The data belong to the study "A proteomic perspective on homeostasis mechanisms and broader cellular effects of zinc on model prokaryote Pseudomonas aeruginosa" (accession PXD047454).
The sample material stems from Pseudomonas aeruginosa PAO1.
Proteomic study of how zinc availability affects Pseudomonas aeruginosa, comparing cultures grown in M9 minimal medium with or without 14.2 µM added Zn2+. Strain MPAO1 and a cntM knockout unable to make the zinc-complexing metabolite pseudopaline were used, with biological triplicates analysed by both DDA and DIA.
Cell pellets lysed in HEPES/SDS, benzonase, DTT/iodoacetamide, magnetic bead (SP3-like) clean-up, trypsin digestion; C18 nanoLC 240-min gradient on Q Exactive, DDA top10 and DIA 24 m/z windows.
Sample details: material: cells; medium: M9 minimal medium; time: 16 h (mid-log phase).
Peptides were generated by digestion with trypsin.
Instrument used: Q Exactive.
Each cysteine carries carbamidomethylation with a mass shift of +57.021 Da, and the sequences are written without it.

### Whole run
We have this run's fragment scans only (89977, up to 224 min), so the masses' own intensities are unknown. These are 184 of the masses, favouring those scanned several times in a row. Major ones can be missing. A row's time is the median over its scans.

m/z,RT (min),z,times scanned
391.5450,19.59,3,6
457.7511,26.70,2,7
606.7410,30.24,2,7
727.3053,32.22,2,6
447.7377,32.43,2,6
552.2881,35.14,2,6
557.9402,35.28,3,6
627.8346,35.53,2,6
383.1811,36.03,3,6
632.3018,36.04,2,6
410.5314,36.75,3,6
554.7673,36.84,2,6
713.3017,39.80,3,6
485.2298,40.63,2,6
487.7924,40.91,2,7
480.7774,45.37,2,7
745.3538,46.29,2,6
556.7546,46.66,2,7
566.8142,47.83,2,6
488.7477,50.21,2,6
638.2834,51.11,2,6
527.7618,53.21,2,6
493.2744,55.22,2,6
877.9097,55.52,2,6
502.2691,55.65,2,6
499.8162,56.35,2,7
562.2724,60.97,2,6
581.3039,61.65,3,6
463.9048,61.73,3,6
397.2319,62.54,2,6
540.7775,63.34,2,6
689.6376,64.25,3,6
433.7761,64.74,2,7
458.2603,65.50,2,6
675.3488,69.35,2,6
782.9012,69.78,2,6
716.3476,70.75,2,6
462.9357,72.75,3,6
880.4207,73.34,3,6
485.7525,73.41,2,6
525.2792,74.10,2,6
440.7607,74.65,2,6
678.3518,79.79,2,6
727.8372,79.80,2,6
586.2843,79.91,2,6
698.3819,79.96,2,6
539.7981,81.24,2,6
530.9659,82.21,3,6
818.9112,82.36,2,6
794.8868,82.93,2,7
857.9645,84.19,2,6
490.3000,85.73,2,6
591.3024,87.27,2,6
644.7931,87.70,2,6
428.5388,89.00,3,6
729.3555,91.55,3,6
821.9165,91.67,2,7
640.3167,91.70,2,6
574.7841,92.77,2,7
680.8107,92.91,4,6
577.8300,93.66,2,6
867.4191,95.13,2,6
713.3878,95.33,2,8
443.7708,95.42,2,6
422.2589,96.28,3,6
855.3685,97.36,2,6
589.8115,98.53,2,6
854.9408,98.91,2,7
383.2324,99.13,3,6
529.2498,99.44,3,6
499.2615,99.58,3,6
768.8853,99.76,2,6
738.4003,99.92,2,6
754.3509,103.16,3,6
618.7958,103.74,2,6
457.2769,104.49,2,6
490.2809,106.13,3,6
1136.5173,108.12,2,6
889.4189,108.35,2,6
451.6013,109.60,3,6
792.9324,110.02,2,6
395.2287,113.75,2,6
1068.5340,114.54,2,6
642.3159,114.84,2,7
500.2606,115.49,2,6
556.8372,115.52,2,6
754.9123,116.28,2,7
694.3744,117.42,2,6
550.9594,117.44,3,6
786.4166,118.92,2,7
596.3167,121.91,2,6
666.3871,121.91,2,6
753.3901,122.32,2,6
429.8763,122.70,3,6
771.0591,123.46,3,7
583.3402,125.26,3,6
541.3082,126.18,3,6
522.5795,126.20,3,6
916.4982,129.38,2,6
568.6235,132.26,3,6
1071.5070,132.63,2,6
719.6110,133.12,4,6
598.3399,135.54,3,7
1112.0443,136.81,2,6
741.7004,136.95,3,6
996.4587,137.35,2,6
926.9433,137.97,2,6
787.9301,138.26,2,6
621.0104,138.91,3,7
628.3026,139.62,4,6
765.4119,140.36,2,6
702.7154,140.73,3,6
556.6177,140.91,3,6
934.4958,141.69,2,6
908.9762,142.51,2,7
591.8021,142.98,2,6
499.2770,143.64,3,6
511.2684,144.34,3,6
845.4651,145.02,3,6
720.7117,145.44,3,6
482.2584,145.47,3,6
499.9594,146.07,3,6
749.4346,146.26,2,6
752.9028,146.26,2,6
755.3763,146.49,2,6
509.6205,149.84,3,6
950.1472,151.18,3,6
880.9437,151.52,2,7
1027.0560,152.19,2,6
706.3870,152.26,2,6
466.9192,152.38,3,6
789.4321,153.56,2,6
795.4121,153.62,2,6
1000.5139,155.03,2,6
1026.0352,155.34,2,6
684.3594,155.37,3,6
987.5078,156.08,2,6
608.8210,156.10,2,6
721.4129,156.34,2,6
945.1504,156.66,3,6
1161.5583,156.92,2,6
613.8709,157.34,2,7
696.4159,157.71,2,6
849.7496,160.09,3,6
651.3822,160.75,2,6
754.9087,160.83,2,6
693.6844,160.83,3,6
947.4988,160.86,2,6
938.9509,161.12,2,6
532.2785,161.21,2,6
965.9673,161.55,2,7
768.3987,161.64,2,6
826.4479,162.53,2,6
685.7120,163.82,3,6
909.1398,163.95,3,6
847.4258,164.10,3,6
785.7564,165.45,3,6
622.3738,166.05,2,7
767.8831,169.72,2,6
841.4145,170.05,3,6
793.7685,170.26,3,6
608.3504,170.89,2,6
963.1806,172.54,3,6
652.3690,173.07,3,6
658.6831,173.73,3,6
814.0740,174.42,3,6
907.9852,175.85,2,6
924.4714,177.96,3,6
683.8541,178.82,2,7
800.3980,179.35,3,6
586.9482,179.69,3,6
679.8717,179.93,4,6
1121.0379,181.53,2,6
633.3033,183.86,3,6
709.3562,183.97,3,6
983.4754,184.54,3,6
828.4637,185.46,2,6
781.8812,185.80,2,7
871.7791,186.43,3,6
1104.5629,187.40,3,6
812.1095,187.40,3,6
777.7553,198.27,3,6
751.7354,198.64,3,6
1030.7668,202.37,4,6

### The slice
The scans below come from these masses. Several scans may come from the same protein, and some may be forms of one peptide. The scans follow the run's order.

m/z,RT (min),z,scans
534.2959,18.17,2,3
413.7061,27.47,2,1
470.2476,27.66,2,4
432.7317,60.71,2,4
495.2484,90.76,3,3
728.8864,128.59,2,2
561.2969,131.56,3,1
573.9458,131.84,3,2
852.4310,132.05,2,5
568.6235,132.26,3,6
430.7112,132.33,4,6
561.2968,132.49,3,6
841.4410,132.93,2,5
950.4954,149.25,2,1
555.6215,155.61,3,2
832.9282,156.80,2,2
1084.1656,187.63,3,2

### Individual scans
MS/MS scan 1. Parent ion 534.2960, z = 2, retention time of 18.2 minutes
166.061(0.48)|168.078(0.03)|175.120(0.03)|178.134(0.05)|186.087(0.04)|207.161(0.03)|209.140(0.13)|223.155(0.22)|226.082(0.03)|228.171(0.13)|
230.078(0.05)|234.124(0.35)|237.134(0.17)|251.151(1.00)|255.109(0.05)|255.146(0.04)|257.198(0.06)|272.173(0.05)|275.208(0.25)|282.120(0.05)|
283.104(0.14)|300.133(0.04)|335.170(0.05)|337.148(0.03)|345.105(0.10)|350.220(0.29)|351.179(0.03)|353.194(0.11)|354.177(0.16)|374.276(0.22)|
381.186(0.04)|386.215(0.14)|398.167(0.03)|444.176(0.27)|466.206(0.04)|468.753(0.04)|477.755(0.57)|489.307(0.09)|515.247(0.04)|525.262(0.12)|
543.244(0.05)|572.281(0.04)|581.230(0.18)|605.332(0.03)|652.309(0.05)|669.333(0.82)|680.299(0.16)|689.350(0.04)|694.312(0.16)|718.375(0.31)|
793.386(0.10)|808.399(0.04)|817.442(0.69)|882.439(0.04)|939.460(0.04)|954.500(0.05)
Ion assignments: 275.208 y2, 374.276 y3, 489.307 y4, 718.375 y6, 817.442 y7, 954.500 y8, 477.755 y8++, 251.151 b2, 350.220 b3, 694.312 b6, 793.386 b7, 257.198 y2-H2O, 351.179 y6-NH3++, 468.753 y8-H2O++, 223.155 a2, 209.140 int(HV-CO), 228.171 int(VK), 230.078 int(ND), 237.134 int(HV), 345.105 int(NDD), 444.176 int(VNDD), 466.206 int(HVND)
Likeliest peptide: IHVNDDVKK 99%
Source protein: Porin B (oprB, Q51485)
Likely co-fragmented peptide: QGGGVPADNPR (2+, m/z 534.26): 175.120 y1, 186.087 b2, 272.173 y2, 300.133 b4, 386.215 y3, 572.281 y5, 669.333 y6, 882.439 y9, 939.460 y10

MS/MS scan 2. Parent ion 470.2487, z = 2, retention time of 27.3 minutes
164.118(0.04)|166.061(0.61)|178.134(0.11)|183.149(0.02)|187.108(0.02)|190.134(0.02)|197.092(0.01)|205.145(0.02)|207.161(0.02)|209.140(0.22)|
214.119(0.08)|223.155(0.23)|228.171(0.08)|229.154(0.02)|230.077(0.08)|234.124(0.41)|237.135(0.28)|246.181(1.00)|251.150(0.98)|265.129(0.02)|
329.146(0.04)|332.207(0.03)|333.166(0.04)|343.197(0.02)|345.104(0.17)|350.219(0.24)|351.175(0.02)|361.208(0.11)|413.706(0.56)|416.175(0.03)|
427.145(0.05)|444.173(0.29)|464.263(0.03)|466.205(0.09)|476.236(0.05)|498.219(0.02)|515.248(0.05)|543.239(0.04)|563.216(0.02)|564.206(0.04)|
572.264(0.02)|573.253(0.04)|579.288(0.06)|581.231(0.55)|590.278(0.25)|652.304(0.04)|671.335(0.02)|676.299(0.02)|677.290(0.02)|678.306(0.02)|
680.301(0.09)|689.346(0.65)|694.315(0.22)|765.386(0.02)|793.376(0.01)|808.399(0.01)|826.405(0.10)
Compared with scan 1, this peptide measures about 128.09 Da lighter. The peaks in common include that scan's b2, b3 and b6. Shifted by that mass: that scan's y3 to 246.181 (y2 here), y4 to 361.208 (y3 here), y6 to 590.278 (y5 here), y7 to 689.346 (y6 here), y8 to 826.405 (y7 here).
Ion assignments: 246.181 y2, 361.208 y3, 476.236 y4, 590.278 y5, 689.346 y6, 826.405 y7, 413.706 y7++, 251.150 b2, 350.219 b3, 464.263 b4, 579.288 b5, 694.315 b6, 228.171 y2-H2O, 229.154 y2-NH3, 343.197 y3-H2O, 572.264 y5-H2O, 573.253 y5-NH3, 671.335 y6-H2O, 808.399 y7-H2O, 332.207 b3-H2O, 676.299 b6-H2O, 677.290 b6-NH3, 223.155 a2, 209.140 int(HV-CO), 214.119 int(VN), 230.077 int(ND), 237.135 int(HV), 329.146 int(VND), 345.104 int(NDD), 351.175 int(HVN), 444.173 int(VNDD), 466.205 int(HVND)
Likeliest peptide: IHVNDDVK 99%
Source protein: Porin B (oprB, Q51485)

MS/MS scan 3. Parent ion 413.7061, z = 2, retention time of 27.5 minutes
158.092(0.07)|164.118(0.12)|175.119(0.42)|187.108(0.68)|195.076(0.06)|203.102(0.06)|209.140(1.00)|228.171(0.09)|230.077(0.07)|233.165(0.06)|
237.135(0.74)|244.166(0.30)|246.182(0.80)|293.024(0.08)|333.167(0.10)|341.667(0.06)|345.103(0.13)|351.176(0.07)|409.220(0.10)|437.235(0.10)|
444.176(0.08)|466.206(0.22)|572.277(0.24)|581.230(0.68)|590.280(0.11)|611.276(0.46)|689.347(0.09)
Against scan 2, the neutral mass is about 113.09 Da lighter. The peaks in common include that scan's y2, y5 and y6. Shifted by that mass: scan 2's b3 to 237.135 (b2 here), b4 to 351.176 (b3 here), b5 to 466.206 (b4 here), b6 to 581.230 (b5 here).
Ion assignments: 246.182 y2, 590.280 y5, 689.347 y6, 237.135 b2, 351.176 b3, 466.206 b4, 581.230 b5, 228.171 y2-H2O, 333.167 b3-H2O, 209.140 a2, 230.077 int(ND), 345.103 int(NDD), 444.176 int(VNDD)
Likeliest peptide: HVNDDVK 95%
Source protein: Porin B (oprB, Q51485)

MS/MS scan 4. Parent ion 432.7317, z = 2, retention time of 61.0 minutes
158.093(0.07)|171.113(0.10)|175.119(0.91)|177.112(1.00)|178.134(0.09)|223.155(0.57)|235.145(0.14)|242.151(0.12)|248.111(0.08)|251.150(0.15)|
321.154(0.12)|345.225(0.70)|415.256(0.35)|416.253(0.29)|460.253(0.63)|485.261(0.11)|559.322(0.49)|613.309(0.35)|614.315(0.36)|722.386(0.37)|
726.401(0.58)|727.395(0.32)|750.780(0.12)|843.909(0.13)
Ion assignments: 175.119 y1, 345.225 y3, 460.253 y4, 559.322 y5, 722.386 y6, 158.093 y1-NH3
Likeliest peptide: AAYVDGLR 99%
Source protein: NAD-dependent epimerase/dehydratase domain-containing protein (PA5343, Q9HTL5)

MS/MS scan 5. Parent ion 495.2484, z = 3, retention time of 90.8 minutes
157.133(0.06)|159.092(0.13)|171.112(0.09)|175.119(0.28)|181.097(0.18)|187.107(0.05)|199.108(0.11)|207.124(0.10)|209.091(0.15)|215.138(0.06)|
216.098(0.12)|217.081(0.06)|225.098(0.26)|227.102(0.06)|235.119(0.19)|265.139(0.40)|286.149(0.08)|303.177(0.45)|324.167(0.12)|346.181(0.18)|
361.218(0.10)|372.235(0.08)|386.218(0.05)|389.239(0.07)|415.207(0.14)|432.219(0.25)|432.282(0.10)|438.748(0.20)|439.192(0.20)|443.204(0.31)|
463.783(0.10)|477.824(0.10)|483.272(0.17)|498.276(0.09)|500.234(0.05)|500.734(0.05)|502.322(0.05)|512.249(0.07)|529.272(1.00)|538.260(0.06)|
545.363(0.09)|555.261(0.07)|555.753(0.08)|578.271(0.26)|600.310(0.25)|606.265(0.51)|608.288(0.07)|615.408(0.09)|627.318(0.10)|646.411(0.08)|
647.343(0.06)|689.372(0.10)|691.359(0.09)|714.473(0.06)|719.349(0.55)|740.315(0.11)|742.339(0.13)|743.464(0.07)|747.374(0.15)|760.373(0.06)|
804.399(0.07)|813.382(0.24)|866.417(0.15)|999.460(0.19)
Ion assignments: 175.119 y1, 361.218 y3, 498.276 y4, 627.318 y5, 742.339 y6, 813.382 y7, 999.460 y8, 500.234 y8++, 171.112 b2, 555.261 y9-H2O++, 555.753 y9-NH3++, 159.092 immonium W, 500.734 y8++ 13C
Likeliest peptide: LGVSQWADEHSVR 99%
Source protein: NAD-dependent epimerase/dehydratase domain-containing protein (PA5343, Q9HTL5)
Likely co-fragmented peptide: SHVDVSDPTLTALK (3+, m/z 494.93): 225.098 b2, 324.167 b3, 432.282 y4, 439.192 b4, 538.260 b5, 545.363 y5, 646.411 y6, 740.315 b7, 743.464 y7

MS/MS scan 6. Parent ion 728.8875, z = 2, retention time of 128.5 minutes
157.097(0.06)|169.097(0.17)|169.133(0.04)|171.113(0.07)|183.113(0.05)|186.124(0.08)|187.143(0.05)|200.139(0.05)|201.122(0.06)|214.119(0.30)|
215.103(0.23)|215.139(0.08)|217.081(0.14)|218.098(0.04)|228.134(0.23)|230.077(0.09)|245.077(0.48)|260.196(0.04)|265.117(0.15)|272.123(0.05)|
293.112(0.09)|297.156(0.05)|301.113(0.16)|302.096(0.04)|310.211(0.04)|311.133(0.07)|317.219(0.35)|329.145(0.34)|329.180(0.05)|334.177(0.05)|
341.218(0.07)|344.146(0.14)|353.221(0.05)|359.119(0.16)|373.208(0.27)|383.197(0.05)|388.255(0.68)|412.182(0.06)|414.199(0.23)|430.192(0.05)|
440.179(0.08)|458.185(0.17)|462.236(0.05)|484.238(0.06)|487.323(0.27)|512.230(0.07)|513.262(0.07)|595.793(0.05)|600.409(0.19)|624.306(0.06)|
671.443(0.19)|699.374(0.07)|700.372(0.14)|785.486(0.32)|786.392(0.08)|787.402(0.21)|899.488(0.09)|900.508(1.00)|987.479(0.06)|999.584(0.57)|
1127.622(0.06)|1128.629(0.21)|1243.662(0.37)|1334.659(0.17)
Ion assignments: 260.196 y2, 317.219 y3, 388.255 y4, 487.323 y5, 600.409 y6, 671.443 y7, 785.486 y8, 900.508 y9, 999.584 y10, 1128.629 y11, 1243.662 y12, 700.372 y14++, 214.119 b3, 329.145 b4, 458.185 b5, 311.133 b4-H2O, 440.179 b5-H2O, 186.124 a3, 430.192 a5, 157.097 int(GV), 171.113 int(VA), 215.103 int(VD), 217.081 int(DE-CO), 228.134 int(VAG), 230.077 int(DN), 245.077 int(DE), 272.123 int(GVD), 301.113 int(DNA), 341.218 int(LVAG), 344.146 int(VDE), 414.199 int(DNAL)
Likeliest peptide: GGVDEVDNALVAGIK 99%
Source protein: Porin B (oprB, Q51485)

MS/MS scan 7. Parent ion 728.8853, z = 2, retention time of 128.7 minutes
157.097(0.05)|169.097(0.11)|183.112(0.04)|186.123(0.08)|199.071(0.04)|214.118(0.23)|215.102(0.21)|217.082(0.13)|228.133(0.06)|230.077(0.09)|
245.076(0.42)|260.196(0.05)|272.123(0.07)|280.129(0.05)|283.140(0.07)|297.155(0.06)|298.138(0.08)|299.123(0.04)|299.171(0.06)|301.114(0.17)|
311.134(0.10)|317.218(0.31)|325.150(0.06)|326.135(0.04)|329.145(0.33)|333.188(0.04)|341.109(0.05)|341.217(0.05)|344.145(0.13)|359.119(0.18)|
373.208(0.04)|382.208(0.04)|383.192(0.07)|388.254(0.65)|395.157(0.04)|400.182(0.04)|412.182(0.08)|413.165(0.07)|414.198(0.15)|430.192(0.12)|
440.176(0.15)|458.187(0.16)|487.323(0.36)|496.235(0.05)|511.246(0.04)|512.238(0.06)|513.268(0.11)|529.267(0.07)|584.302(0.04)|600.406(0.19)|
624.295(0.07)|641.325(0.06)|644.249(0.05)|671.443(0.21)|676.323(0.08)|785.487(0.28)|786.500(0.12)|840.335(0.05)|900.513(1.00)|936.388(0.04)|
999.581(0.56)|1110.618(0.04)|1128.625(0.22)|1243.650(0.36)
Same precursor as scan 6 and at about the same time. The peaks in common include scan 6's y5, y6, y7, y8, y9, y10, y11 and y12.
Ion assignments: 260.196 y2, 317.218 y3, 388.254 y4, 487.323 y5, 600.406 y6, 671.443 y7, 785.487 y8, 900.513 y9, 999.581 y10, 1128.625 y11, 1243.650 y12, 214.118 b3, 329.145 b4, 458.187 b5, 1110.618 y11-H2O, 311.134 b4-H2O, 440.176 b5-H2O, 840.335 b9-NH3, 186.123 a3, 430.192 a5, 157.097 int(GV), 215.102 int(VD), 217.082 int(DE-CO), 228.133 int(VAG), 230.077 int(DN), 245.076 int(DE), 272.123 int(GVD), 299.171 int(NAL), 301.114 int(DNA), 326.135 int(VDE-H2O), 341.217 int(LVAG), 344.145 int(VDE), 400.182 int(VDNA), 414.198 int(DNAL)
Likeliest peptide: GGVDEVDNALVAGIK 99%
Source protein: Porin B (oprB, Q51485)

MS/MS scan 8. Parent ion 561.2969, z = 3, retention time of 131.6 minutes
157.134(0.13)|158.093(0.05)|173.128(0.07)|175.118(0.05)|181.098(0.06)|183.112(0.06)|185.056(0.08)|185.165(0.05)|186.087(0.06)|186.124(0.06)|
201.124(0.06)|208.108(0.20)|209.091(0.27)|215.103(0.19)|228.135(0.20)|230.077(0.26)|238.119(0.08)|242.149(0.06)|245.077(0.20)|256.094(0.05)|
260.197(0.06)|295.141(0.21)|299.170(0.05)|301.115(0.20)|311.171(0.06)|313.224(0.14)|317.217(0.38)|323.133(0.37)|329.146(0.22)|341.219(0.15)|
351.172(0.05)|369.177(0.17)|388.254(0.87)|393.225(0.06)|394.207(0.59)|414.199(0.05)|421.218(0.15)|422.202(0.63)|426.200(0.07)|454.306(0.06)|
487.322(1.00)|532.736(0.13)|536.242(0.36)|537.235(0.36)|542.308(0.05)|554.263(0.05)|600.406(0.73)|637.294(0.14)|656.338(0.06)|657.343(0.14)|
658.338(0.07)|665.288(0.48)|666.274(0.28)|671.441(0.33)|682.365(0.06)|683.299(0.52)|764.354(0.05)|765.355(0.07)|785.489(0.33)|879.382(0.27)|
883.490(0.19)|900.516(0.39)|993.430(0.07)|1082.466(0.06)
Against scan 6, the neutral mass is about 225.11 Da heavier. The peaks in common include that scan's y2, y3, y4, y5, y6, y7, y8 and y9. Moved by the same mass: scan 6's b4 to 554.263 (b6 here), b5 to 683.299 (b7 here).
Ion assignments: 260.197 y2, 317.217 y3, 388.254 y4, 487.322 y5, 600.406 y6, 671.441 y7, 785.489 y8, 900.516 y9, 554.263 b6, 683.299 b7, 1082.466 b11, 883.490 y9-NH3, 208.108 b2-H2O, 209.091 b2-NH3, 323.133 b4-NH3, 421.218 b5-H2O, 422.202 b5-NH3, 536.242 b6-H2O, 537.235 b6-NH3, 665.288 b7-H2O, 666.274 b7-NH3, 764.354 b8-H2O, 879.382 b9-H2O, 993.430 b10-H2O, 158.093 int(NA-CO), 186.087 int(NA), 215.103 int(VD), 228.135 int(VAG), 230.077 int(DN), 242.149 int(AGI), 245.077 int(DE), 299.170 int(NAL), 301.115 int(DNA), 311.171 int(PGGV), 329.146 int(VDN), 341.219 int(LVAG), 414.199 int(DNAL), 426.200 int(PGGVD)
Likeliest peptide: QPGGVDEVDNALVAGIK 99%
Source protein: Porin B (oprB, Q51485)

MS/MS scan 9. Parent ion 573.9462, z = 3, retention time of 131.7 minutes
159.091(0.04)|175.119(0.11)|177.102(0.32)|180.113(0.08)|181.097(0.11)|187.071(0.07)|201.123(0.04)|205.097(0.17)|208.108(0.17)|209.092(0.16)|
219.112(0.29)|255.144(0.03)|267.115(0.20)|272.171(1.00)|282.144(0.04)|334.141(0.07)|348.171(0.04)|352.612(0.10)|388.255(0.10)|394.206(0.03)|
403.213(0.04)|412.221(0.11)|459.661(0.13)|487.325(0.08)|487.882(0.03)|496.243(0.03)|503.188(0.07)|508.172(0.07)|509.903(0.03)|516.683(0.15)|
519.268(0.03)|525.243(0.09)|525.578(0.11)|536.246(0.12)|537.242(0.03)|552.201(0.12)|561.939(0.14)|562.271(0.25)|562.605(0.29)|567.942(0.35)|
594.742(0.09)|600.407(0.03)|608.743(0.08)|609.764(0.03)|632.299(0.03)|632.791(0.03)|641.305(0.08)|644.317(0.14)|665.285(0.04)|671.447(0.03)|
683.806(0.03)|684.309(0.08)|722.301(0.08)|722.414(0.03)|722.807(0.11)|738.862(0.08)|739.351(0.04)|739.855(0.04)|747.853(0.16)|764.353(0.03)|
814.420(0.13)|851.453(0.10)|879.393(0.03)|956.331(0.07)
Ion assignments: 388.255 y4, 487.325 y5, 600.407 y6, 671.447 y7, 519.268 y10++, 641.305 y12++, 747.853 y15++, 632.299 y12-H2O++, 632.791 y12-NH3++, 738.862 y15-H2O++, 739.351 y15-NH3++, 208.108 b2-H2O, 209.092 b2-NH3, 536.246 b6-H2O, 665.285 b7-H2O, 764.353 b8-H2O, 255.144 a3, 567.942 precursor-H2O+++, 739.855 y15-NH3++ 13C
Likeliest peptide: QPGGVDEVDNALVAGIK plus a calcium ion in place of two protons (+37.947 Da), site not determined 40% / anything else 60%
Source protein: Porin B (oprB, Q51485), if the peptide is right

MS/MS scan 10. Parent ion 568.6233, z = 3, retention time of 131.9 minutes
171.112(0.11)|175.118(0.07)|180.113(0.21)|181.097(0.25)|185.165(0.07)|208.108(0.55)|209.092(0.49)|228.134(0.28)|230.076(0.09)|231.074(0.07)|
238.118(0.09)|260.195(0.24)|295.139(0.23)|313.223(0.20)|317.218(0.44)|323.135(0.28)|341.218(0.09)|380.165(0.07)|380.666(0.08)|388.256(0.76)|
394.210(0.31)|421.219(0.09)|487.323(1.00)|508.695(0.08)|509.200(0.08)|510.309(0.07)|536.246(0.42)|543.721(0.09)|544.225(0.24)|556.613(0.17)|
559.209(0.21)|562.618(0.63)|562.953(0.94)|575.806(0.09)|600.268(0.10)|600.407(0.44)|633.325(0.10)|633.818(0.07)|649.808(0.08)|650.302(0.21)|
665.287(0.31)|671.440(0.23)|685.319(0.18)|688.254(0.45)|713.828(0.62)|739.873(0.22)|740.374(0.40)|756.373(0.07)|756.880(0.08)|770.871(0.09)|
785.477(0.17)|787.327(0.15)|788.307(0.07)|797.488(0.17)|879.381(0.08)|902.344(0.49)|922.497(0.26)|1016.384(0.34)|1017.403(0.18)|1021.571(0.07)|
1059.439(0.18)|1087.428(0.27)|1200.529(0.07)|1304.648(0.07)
Relative to scan 8, the neutral mass is about 21.98 Da heavier. The peaks in common include scan 8's y2, y3, y4, y5, y6, y7 and y8. Shifted by that mass: scan 8's y9 to 922.497.
Ion assignments: 260.195 y2, 317.218 y3, 388.256 y4, 487.323 y5, 600.407 y6, 671.440 y7, 785.477 y8, 922.497 y9, 1021.571 y10, 575.806 y11++, 633.325 y12++, 739.873 y15++, 208.108 b2-H2O, 209.092 b2-NH3, 323.135 b4-NH3, 421.219 b5-H2O, 536.246 b6-H2O, 665.287 b7-H2O, 902.344 b9-NH3, 1016.384 b10-NH3, 1087.428 b11-NH3, 1200.529 b12-NH3, 562.618 precursor-H2O+++, 562.953 precursor-NH3+++, 171.112 int(VA), 228.134 int(VAG), 341.218 int(LVAG)
Likeliest peptide: QPGGVDEVDNALVAGIK and a sodium ion in place of a proton (+21.982 Da), position not fixed by the fragments 90%
Source protein: Porin B (oprB, Q51485)

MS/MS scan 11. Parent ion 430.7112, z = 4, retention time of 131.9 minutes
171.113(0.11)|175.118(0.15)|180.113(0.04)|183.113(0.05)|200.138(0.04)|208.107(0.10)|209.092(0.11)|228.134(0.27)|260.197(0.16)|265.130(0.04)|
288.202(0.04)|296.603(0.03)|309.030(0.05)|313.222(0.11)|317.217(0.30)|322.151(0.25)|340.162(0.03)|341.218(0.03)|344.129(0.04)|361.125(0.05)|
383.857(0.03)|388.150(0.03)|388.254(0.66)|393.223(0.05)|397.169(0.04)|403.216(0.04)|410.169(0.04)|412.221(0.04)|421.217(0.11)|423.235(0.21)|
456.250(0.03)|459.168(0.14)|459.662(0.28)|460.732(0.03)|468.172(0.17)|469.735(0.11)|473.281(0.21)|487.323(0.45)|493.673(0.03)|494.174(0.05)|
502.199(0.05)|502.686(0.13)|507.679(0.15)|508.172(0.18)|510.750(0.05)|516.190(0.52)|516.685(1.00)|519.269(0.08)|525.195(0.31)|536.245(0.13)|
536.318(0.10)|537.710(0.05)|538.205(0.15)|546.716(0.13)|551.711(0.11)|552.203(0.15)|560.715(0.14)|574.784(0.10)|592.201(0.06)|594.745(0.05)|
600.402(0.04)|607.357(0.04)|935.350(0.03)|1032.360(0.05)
Compared with scan 8, the neutral mass is about 37.95 Da heavier. Shared peaks include that scan's y2, y3, y4, y5 and y6.
Ion assignments: 260.197 y2, 317.217 y3, 388.254 y4, 487.323 y5, 600.402 y6, 469.735 y9++, 519.269 y10++, 340.162 b4, 935.350 b9, 460.732 y9-H2O++, 510.750 y10-NH3++, 574.784 y11-H2O++, 208.107 b2-H2O, 209.092 b2-NH3, 265.130 b3-H2O, 322.151 b4-H2O, 421.217 b5-H2O, 536.245 b6-H2O, 1032.360 b10-NH3, 228.134 int(VAG), 341.218 int(LVAG)
Likeliest peptide: QPGGVDEVDNALVAGIK plus a potassium ion in place of a proton (+37.956 Da), site not determined 90%
Source protein: Porin B (oprB, Q51485)

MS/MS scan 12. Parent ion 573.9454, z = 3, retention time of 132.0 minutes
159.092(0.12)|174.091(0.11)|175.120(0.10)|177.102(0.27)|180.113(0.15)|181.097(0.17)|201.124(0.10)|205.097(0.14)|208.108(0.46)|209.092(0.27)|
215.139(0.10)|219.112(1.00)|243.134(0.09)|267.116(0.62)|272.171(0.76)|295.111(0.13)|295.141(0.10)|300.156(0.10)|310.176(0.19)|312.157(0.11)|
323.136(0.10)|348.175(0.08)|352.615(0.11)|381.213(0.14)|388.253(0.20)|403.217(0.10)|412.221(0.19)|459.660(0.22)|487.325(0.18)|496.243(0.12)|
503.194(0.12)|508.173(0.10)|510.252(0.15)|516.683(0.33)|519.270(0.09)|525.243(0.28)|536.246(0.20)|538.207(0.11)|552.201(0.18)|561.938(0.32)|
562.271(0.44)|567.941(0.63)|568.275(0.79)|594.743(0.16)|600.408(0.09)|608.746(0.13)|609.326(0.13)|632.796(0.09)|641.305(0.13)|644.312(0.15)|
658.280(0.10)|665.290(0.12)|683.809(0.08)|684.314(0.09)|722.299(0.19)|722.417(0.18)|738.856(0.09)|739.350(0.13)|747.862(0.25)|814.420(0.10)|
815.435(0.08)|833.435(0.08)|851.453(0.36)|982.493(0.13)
Ion assignments: 388.253 y4, 487.325 y5, 600.408 y6, 519.270 y10++, 641.305 y12++, 747.862 y15++, 632.796 y12-NH3++, 738.856 y15-H2O++, 739.350 y15-NH3++, 208.108 b2-H2O, 209.092 b2-NH3, 323.136 b4-NH3, 536.246 b6-H2O, 665.290 b7-H2O, 567.941 precursor-H2O+++, 568.275 precursor-NH3+++
Likeliest peptide: QPGGVDEVDNALVAGIK with a calcium ion in place of two protons (+37.947 Da) (unlocalised) 40% / anything else 60%
Source protein: Porin B (oprB, Q51485), if the peptide is right

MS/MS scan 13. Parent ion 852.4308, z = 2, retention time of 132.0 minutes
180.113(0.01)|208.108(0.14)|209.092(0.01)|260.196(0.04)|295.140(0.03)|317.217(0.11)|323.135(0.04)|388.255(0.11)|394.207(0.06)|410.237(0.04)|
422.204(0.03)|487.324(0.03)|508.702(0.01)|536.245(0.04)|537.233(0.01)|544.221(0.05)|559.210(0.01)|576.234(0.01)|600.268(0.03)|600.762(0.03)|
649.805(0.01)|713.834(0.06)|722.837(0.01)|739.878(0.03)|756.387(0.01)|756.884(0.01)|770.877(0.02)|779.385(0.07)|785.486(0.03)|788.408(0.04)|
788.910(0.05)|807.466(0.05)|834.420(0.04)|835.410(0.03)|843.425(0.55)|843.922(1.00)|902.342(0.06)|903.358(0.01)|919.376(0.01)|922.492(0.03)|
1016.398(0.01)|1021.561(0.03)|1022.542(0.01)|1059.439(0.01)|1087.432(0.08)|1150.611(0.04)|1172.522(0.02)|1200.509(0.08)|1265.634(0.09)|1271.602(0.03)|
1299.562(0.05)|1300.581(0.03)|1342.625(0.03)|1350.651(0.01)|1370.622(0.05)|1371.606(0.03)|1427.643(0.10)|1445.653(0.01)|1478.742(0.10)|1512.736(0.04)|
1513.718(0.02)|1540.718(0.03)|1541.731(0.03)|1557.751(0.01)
Same neutral mass as scan 10, at another charge and at about the same time. Shared peaks include that scan's y2, y3, y4, y5, y8, y9, y10 and y15++.
Ion assignments: 260.196 y2, 317.217 y3, 388.255 y4, 487.324 y5, 785.486 y8, 922.492 y9, 1021.561 y10, 1150.611 y11, 1265.634 y12, 1478.742 y15, 739.878 y15++, 788.408 y16++, 919.376 b9, 1557.751 b16, 208.108 b2-H2O, 209.092 b2-NH3, 323.135 b4-NH3, 422.204 b5-NH3, 536.245 b6-H2O, 537.233 b6-NH3, 902.342 b9-NH3, 1016.398 b10-NH3, 1087.432 b11-NH3, 1200.509 b12-NH3, 1370.622 b14-NH3, 1427.643 b15-NH3, 1540.718 b16-NH3, 843.425 precursor-H2O++, 843.922 precursor-NH3++, 788.910 y16++ 13C, 1541.731 b16-NH3 13C
Likeliest peptide: QPGGVDEVDNALVAGIK + a sodium ion in place of a proton (+21.982 Da) (site open) 90%
Source protein: Porin B (oprB, Q51485)

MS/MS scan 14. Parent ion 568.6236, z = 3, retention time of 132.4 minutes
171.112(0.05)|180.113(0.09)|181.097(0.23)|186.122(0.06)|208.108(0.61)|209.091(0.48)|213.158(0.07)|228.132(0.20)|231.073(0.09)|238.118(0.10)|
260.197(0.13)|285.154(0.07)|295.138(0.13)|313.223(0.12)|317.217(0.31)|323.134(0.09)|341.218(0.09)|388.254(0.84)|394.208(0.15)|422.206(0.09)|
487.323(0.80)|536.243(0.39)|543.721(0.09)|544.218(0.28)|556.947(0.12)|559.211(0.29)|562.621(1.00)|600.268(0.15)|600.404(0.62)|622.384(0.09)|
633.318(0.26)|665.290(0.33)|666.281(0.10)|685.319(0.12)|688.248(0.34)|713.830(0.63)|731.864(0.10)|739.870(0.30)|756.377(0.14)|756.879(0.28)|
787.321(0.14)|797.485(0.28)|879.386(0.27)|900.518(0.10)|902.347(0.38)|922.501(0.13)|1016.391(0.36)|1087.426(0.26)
The same precursor as scan 10. Shared peaks include that scan's y2, y3, y4, y5, y6, y9, y12++ and y15++.
Ion assignments: 260.197 y2, 317.217 y3, 388.254 y4, 487.323 y5, 600.404 y6, 922.501 y9, 633.318 y12++, 739.870 y15++, 208.108 b2-H2O, 209.091 b2-NH3, 323.134 b4-NH3, 422.206 b5-NH3, 536.243 b6-H2O, 665.290 b7-H2O, 666.281 b7-NH3, 902.347 b9-NH3, 1016.391 b10-NH3, 1087.426 b11-NH3, 562.621 precursor-H2O+++, 171.112 int(VA), 213.158 int(LV), 228.132 int(VAG), 341.218 int(LVAG)
Likeliest peptide: QPGGVDEVDNALVAGIK with a sodium ion in place of a proton (+21.982 Da) (unlocalised) 90%
Source protein: Porin B (oprB, Q51485)

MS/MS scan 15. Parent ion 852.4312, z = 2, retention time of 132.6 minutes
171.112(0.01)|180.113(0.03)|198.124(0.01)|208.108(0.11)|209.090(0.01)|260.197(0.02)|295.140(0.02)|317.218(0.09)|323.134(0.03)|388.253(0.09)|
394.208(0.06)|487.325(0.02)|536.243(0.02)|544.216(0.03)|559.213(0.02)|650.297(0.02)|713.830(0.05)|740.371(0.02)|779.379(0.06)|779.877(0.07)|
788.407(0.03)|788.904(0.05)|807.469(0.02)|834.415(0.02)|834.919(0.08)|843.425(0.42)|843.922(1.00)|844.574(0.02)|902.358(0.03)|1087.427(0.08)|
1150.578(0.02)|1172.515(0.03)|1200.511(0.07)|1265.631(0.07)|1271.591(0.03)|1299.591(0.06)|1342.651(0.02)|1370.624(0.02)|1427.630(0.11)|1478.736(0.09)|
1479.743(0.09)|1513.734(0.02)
Ion assignments: 260.197 y2, 317.218 y3, 388.253 y4, 487.325 y5, 1265.631 y12, 1478.736 y15, 788.407 y16++, 779.877 y16-NH3++, 208.108 b2-H2O, 209.090 b2-NH3, 323.134 b4-NH3, 559.213 b6-NH3, 902.358 b9-NH3, 1087.427 b11-NH3, 1200.511 b12-NH3, 1299.591 b13-NH3, 1370.624 b14-NH3, 1427.630 b15-NH3, 198.124 a2, 843.425 precursor-H2O++, 843.922 precursor-NH3++, 171.112 int(VA), 1479.743 y15 13C
Likeliest peptide: QPGGVDEVDNALVAGIK with a sodium ion in place of a proton (+21.982 Da); the site is not settled 40% / anything else 60%
Source protein: Porin B (oprB, Q51485), if the peptide is right

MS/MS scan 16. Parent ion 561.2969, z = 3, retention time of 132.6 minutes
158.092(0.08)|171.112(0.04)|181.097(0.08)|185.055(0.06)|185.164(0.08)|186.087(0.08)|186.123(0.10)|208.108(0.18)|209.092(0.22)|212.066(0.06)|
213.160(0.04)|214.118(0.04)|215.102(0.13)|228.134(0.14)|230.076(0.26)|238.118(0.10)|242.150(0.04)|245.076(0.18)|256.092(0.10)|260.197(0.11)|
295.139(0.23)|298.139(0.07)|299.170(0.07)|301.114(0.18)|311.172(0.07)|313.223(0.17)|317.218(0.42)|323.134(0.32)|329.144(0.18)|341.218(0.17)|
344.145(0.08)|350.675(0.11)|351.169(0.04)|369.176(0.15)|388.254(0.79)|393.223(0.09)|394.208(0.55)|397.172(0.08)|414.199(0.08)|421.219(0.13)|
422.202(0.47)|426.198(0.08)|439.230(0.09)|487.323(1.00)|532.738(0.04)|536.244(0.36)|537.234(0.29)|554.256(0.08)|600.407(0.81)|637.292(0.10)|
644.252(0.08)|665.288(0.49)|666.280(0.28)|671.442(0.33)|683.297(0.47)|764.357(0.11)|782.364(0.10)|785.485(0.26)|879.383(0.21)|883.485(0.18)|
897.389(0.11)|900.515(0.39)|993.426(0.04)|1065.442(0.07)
The same precursor as scan 8. Recurring here: scan 8's y2, y3, y4, y5, y6, y7, y8 and y9.
Ion assignments: 260.197 y2, 317.218 y3, 388.254 y4, 487.323 y5, 600.407 y6, 671.442 y7, 785.485 y8, 900.515 y9, 439.230 b5, 554.256 b6, 683.297 b7, 782.364 b8, 897.389 b9, 883.485 y9-NH3, 208.108 b2-H2O, 209.092 b2-NH3, 323.134 b4-NH3, 421.219 b5-H2O, 422.202 b5-NH3, 536.244 b6-H2O, 537.234 b6-NH3, 665.288 b7-H2O, 764.357 b8-H2O, 879.383 b9-H2O, 993.426 b10-H2O, 1065.442 b11-NH3, 158.092 int(NA-CO), 171.112 int(VA), 185.164 int(LV-CO), 186.087 int(NA), 213.160 int(LV), 214.118 int(GGV), 215.102 int(VD), 228.134 int(VAG), 230.076 int(DN), 242.150 int(AGI), 245.076 int(DE), 299.170 int(NAL), 301.114 int(DNA), 311.172 int(PGGV), 329.144 int(VDN), 341.218 int(LVAG), 344.145 int(VDE), 414.199 int(DNAL), 426.198 int(PGGVD)
Likeliest peptide: QPGGVDEVDNALVAGIK 99%
Source protein: Porin B (oprB, Q51485)

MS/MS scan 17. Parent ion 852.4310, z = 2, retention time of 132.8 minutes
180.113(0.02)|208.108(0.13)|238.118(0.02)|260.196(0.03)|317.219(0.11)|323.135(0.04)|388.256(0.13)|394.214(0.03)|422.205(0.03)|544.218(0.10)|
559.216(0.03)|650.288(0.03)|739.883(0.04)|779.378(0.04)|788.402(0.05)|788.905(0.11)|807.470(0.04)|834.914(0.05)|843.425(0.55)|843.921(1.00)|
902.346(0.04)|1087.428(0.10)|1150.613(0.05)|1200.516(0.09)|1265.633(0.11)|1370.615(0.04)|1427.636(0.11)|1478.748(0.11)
Ion assignments: 260.196 y2, 317.219 y3, 388.256 y4, 1150.613 y11, 1265.633 y12, 1478.748 y15, 739.883 y15++, 788.402 y16++, 208.108 b2-H2O, 323.135 b4-NH3, 422.205 b5-NH3, 902.346 b9-NH3, 1087.428 b11-NH3, 1200.516 b12-NH3, 1370.615 b14-NH3, 1427.636 b15-NH3, 843.425 precursor-H2O++, 843.921 precursor-NH3++
Likeliest peptide: QPGGVDEVDNALVAGIK + a sodium ion in place of a proton (+21.982 Da) (site open) 40% / anything else 60%
Source protein: Porin B (oprB, Q51485), if the peptide is right

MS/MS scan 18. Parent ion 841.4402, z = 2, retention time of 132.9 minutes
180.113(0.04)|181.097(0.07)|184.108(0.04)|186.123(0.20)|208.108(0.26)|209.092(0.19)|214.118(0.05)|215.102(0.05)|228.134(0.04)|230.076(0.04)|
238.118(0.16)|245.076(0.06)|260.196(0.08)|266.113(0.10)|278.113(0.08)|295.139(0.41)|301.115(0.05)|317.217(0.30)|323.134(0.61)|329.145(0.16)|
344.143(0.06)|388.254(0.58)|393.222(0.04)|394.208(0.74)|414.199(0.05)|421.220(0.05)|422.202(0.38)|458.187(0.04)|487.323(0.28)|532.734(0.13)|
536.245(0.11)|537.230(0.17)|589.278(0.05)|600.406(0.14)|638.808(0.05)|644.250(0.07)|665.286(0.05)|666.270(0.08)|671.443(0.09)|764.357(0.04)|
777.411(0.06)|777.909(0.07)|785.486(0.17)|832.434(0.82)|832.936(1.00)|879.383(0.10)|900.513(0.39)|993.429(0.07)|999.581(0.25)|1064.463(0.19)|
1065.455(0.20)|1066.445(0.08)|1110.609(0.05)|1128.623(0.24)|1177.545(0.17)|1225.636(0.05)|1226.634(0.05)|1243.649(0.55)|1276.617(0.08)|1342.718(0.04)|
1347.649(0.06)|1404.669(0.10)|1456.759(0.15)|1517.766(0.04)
The same neutral mass as scan 8, at another charge. Shared peaks include scan 8's y2, y3, y4, y5, y6, y7, y8 and y9.
Ion assignments: 260.196 y2, 317.217 y3, 388.254 y4, 487.323 y5, 600.406 y6, 671.443 y7, 785.486 y8, 900.513 y9, 999.581 y10, 1128.623 y11, 1243.649 y12, 1342.718 y13, 1456.759 y15, 777.411 y16++, 1110.609 y11-H2O, 1225.636 y12-H2O, 208.108 b2-H2O, 209.092 b2-NH3, 266.113 b3-NH3, 323.134 b4-NH3, 421.220 b5-H2O, 422.202 b5-NH3, 536.245 b6-H2O, 537.230 b6-NH3, 665.286 b7-H2O, 666.270 b7-NH3, 764.357 b8-H2O, 879.383 b9-H2O, 993.429 b10-H2O, 1064.463 b11-H2O, 1065.455 b11-NH3, 1177.545 b12-H2O, 1276.617 b13-H2O, 1347.649 b14-H2O, 1404.669 b15-H2O, 1517.766 b16-H2O, 832.434 precursor-H2O++, 214.118 int(GGV), 215.102 int(VD), 228.134 int(VAG), 230.076 int(DN), 245.076 int(DE), 301.115 int(DNA), 329.145 int(VDN), 344.143 int(VDE), 414.199 int(DNAL), 458.187 int(EVDN), 777.909 y16++ 13C, 832.936 precursor-H2O++ 13C, 1226.634 y12-H2O 13C
Likeliest peptide: QPGGVDEVDNALVAGIK 99%
Source protein: Porin B (oprB, Q51485)

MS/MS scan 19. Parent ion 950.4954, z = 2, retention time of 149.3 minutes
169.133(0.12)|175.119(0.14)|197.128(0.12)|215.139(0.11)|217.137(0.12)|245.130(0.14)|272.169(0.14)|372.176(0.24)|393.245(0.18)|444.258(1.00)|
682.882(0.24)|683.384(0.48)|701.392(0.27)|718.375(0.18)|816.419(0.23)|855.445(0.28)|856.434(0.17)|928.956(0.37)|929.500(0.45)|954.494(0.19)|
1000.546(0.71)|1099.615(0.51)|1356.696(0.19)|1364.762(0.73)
Ion assignments: 175.119 y1, 444.258 y4, 701.392 y7, 816.419 y8, 929.500 y9, 1000.546 y10, 1099.615 y11, 1356.696 y13, 245.130 b2, 683.384 y7-H2O, 217.137 a2
Likeliest peptide: IMLDAEQVALDSGIPATR 99%
Source protein: NAD-dependent epimerase/dehydratase domain-containing protein (PA5343, Q9HTL5)

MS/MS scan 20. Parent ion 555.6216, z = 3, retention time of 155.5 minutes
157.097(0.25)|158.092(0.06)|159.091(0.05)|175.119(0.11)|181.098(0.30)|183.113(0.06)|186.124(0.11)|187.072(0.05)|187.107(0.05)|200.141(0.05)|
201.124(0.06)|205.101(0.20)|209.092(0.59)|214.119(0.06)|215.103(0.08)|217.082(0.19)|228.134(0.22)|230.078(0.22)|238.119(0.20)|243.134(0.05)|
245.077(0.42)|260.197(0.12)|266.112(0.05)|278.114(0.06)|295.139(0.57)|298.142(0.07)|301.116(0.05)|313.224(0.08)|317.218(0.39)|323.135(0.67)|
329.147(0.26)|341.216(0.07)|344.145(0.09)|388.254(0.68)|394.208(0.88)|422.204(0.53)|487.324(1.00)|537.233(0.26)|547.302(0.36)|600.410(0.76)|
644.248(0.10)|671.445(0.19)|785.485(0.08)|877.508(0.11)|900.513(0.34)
Against scan 18, the neutral mass is about 17.02 Da lighter. Recurring here: scan 18's y2, y3, y4, y5, y6, y7, y8 and y9.
Ion assignments: 260.197 y2, 317.218 y3, 388.254 y4, 487.324 y5, 600.410 y6, 671.445 y7, 785.485 y8, 900.513 y9, 209.092 b2, 266.112 b3, 323.135 b4, 422.204 b5, 537.233 b6, 181.098 a2, 238.119 a3, 295.139 a4, 394.208 a5, 157.097 int(GV), 187.107 int(VD-CO), 214.119 int(GGV), 215.103 int(VD), 217.082 int(DE-CO), 228.134 int(VAG), 230.078 int(DN), 245.077 int(DE), 301.116 int(DNA), 329.147 int(VDN), 341.216 int(LVAG), 344.145 int(VDE)
Likeliest peptide: [Gln->pyro-Glu]-QPGGVDEVDNALVAGIK 99%
Source protein: Porin B (oprB, Q51485)

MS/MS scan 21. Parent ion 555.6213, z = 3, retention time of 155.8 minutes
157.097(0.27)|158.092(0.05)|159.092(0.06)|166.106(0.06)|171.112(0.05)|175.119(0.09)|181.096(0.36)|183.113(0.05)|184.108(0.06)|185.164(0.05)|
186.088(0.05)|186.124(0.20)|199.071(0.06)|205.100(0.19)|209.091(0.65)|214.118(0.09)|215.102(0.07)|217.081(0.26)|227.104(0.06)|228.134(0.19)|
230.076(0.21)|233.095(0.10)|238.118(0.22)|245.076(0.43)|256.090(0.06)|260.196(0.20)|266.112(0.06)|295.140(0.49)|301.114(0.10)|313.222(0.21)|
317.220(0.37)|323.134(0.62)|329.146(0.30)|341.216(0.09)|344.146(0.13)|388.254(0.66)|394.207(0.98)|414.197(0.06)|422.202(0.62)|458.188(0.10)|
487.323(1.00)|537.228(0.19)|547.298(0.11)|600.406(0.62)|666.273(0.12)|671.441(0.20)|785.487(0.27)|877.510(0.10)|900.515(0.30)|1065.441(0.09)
The same precursor as scan 20 and at about the same time. Shared peaks include scan 20's y2, y3, y4, y5, y6, y7, y8 and y9.
Ion assignments: 260.196 y2, 317.220 y3, 388.254 y4, 487.323 y5, 600.406 y6, 671.441 y7, 785.487 y8, 900.515 y9, 209.091 b2, 266.112 b3, 323.134 b4, 422.202 b5, 537.228 b6, 666.273 b7, 1065.441 b11, 181.096 a2, 238.118 a3, 295.140 a4, 394.207 a5, 157.097 int(GV), 158.092 int(NA-CO), 171.112 int(VA), 186.088 int(NA), 214.118 int(GGV), 215.102 int(VD), 217.081 int(DE-CO), 228.134 int(VAG), 230.076 int(DN), 245.076 int(DE), 301.114 int(DNA), 329.146 int(VDN), 341.216 int(LVAG), 344.146 int(VDE), 414.197 int(DNAL), 458.188 int(EVDN)
Likeliest peptide: [Gln->pyro-Glu]-QPGGVDEVDNALVAGIK 99%
Source protein: Porin B (oprB, Q51485)

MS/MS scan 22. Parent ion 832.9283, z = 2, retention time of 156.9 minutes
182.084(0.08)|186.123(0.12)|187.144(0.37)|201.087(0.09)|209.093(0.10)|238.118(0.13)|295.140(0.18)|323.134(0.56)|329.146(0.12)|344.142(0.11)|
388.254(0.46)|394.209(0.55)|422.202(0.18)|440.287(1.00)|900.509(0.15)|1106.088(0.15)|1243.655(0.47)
Same neutral mass as scan 21, in a different charge state. Shared peaks include that scan's b2, b4, b5, y4 and y9.
Ion assignments: 388.254 y4, 900.509 y9, 1243.655 y12, 209.093 b2, 323.134 b4, 422.202 b5, 238.118 a3, 295.140 a4, 394.209 a5, 329.146 int(VDN), 344.142 int(VDE)
Likeliest peptide: [Gln->pyro-Glu]-QPGGVDEVDNALVAGIK 90%
Source protein: Porin B (oprB, Q51485)

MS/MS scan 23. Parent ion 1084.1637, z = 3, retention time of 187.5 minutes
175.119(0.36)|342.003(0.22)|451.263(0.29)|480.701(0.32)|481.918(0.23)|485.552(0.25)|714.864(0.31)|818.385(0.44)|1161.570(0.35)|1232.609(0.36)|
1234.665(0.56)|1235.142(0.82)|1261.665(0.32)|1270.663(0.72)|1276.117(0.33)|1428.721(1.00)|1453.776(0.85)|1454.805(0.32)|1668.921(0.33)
Ion assignments: 175.119 y1, 451.263 y3, 1161.570 y9, 1232.609 y10, 1428.721 y12, 714.864 y12++
Likeliest peptide: ADAGGQALEDCYIGVDDAPVAMHEVVDYLR picked at isotope +1 55% / anything else 45%
Source protein: NAD-dependent epimerase/dehydratase domain-containing protein (PA5343, Q9HTL5), if the peptide is right

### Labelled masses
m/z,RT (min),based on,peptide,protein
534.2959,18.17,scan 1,IHVNDDVKK,oprB
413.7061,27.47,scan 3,HVNDDVK,oprB
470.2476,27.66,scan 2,IHVNDDVK,oprB
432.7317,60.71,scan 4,AAYVDGLR,NAD-dependent epimerase/dehydratase domain-containing protein (Q9HTL5)
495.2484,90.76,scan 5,LGVSQWADEHSVR,NAD-dependent epimerase/dehydratase domain-containing protein (Q9HTL5)
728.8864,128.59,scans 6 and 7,GGVDEVDNALVAGIK,oprB
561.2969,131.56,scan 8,QPGGVDEVDNALVAGIK,oprB
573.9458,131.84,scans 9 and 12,"QPGGVDEVDNALVAGIK and a calcium ion in place of two protons (+37.947 Da), position not fixed by the fragments (only a guess)","oprB, if the peptide is right"
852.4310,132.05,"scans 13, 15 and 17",QPGGVDEVDNALVAGIK with a sodium ion in place of a proton (+21.982 Da) (unlocalised),oprB
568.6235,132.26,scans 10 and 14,QPGGVDEVDNALVAGIK with a sodium ion in place of a proton (+21.982 Da); the site is not settled,oprB
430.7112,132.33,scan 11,QPGGVDEVDNALVAGIK + a potassium ion in place of a proton (+37.956 Da) (site open),oprB
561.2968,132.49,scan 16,QPGGVDEVDNALVAGIK,oprB
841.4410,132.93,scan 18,QPGGVDEVDNALVAGIK,oprB
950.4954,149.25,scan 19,IMLDAEQVALDSGIPATR,NAD-dependent epimerase/dehydratase domain-containing protein (Q9HTL5)
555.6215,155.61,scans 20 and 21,[Gln->pyro-Glu]-QPGGVDEVDNALVAGIK,oprB
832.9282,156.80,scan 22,[Gln->pyro-Glu]-QPGGVDEVDNALVAGIK,oprB
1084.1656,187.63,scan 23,ADAGGQALEDCYIGVDDAPVAMHEVVDYLR picked at isotope +1 (uncertain),"NAD-dependent epimerase/dehydratase domain-containing protein (Q9HTL5), if the peptide is right"

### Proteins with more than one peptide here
- Scans 1, 2, 3, 6, 7, 8, 10, 11, 13, 14, 16, 18, 20, 21 and 22: 5 peptides of Porin B (oprB, Q51485). These scans cover residues 373-381 and 433-449 of its 454 residues. Scans 9, 12, 15 and 17 may belong here too.
- Scans 4, 5 and 19: 3 peptides of NAD-dependent epimerase/dehydratase domain-containing protein (PA5343, Q9HTL5). These scans cover residues 82-89, 137-154 and 236-248 of its 283 residues. Scan 23 may belong here too.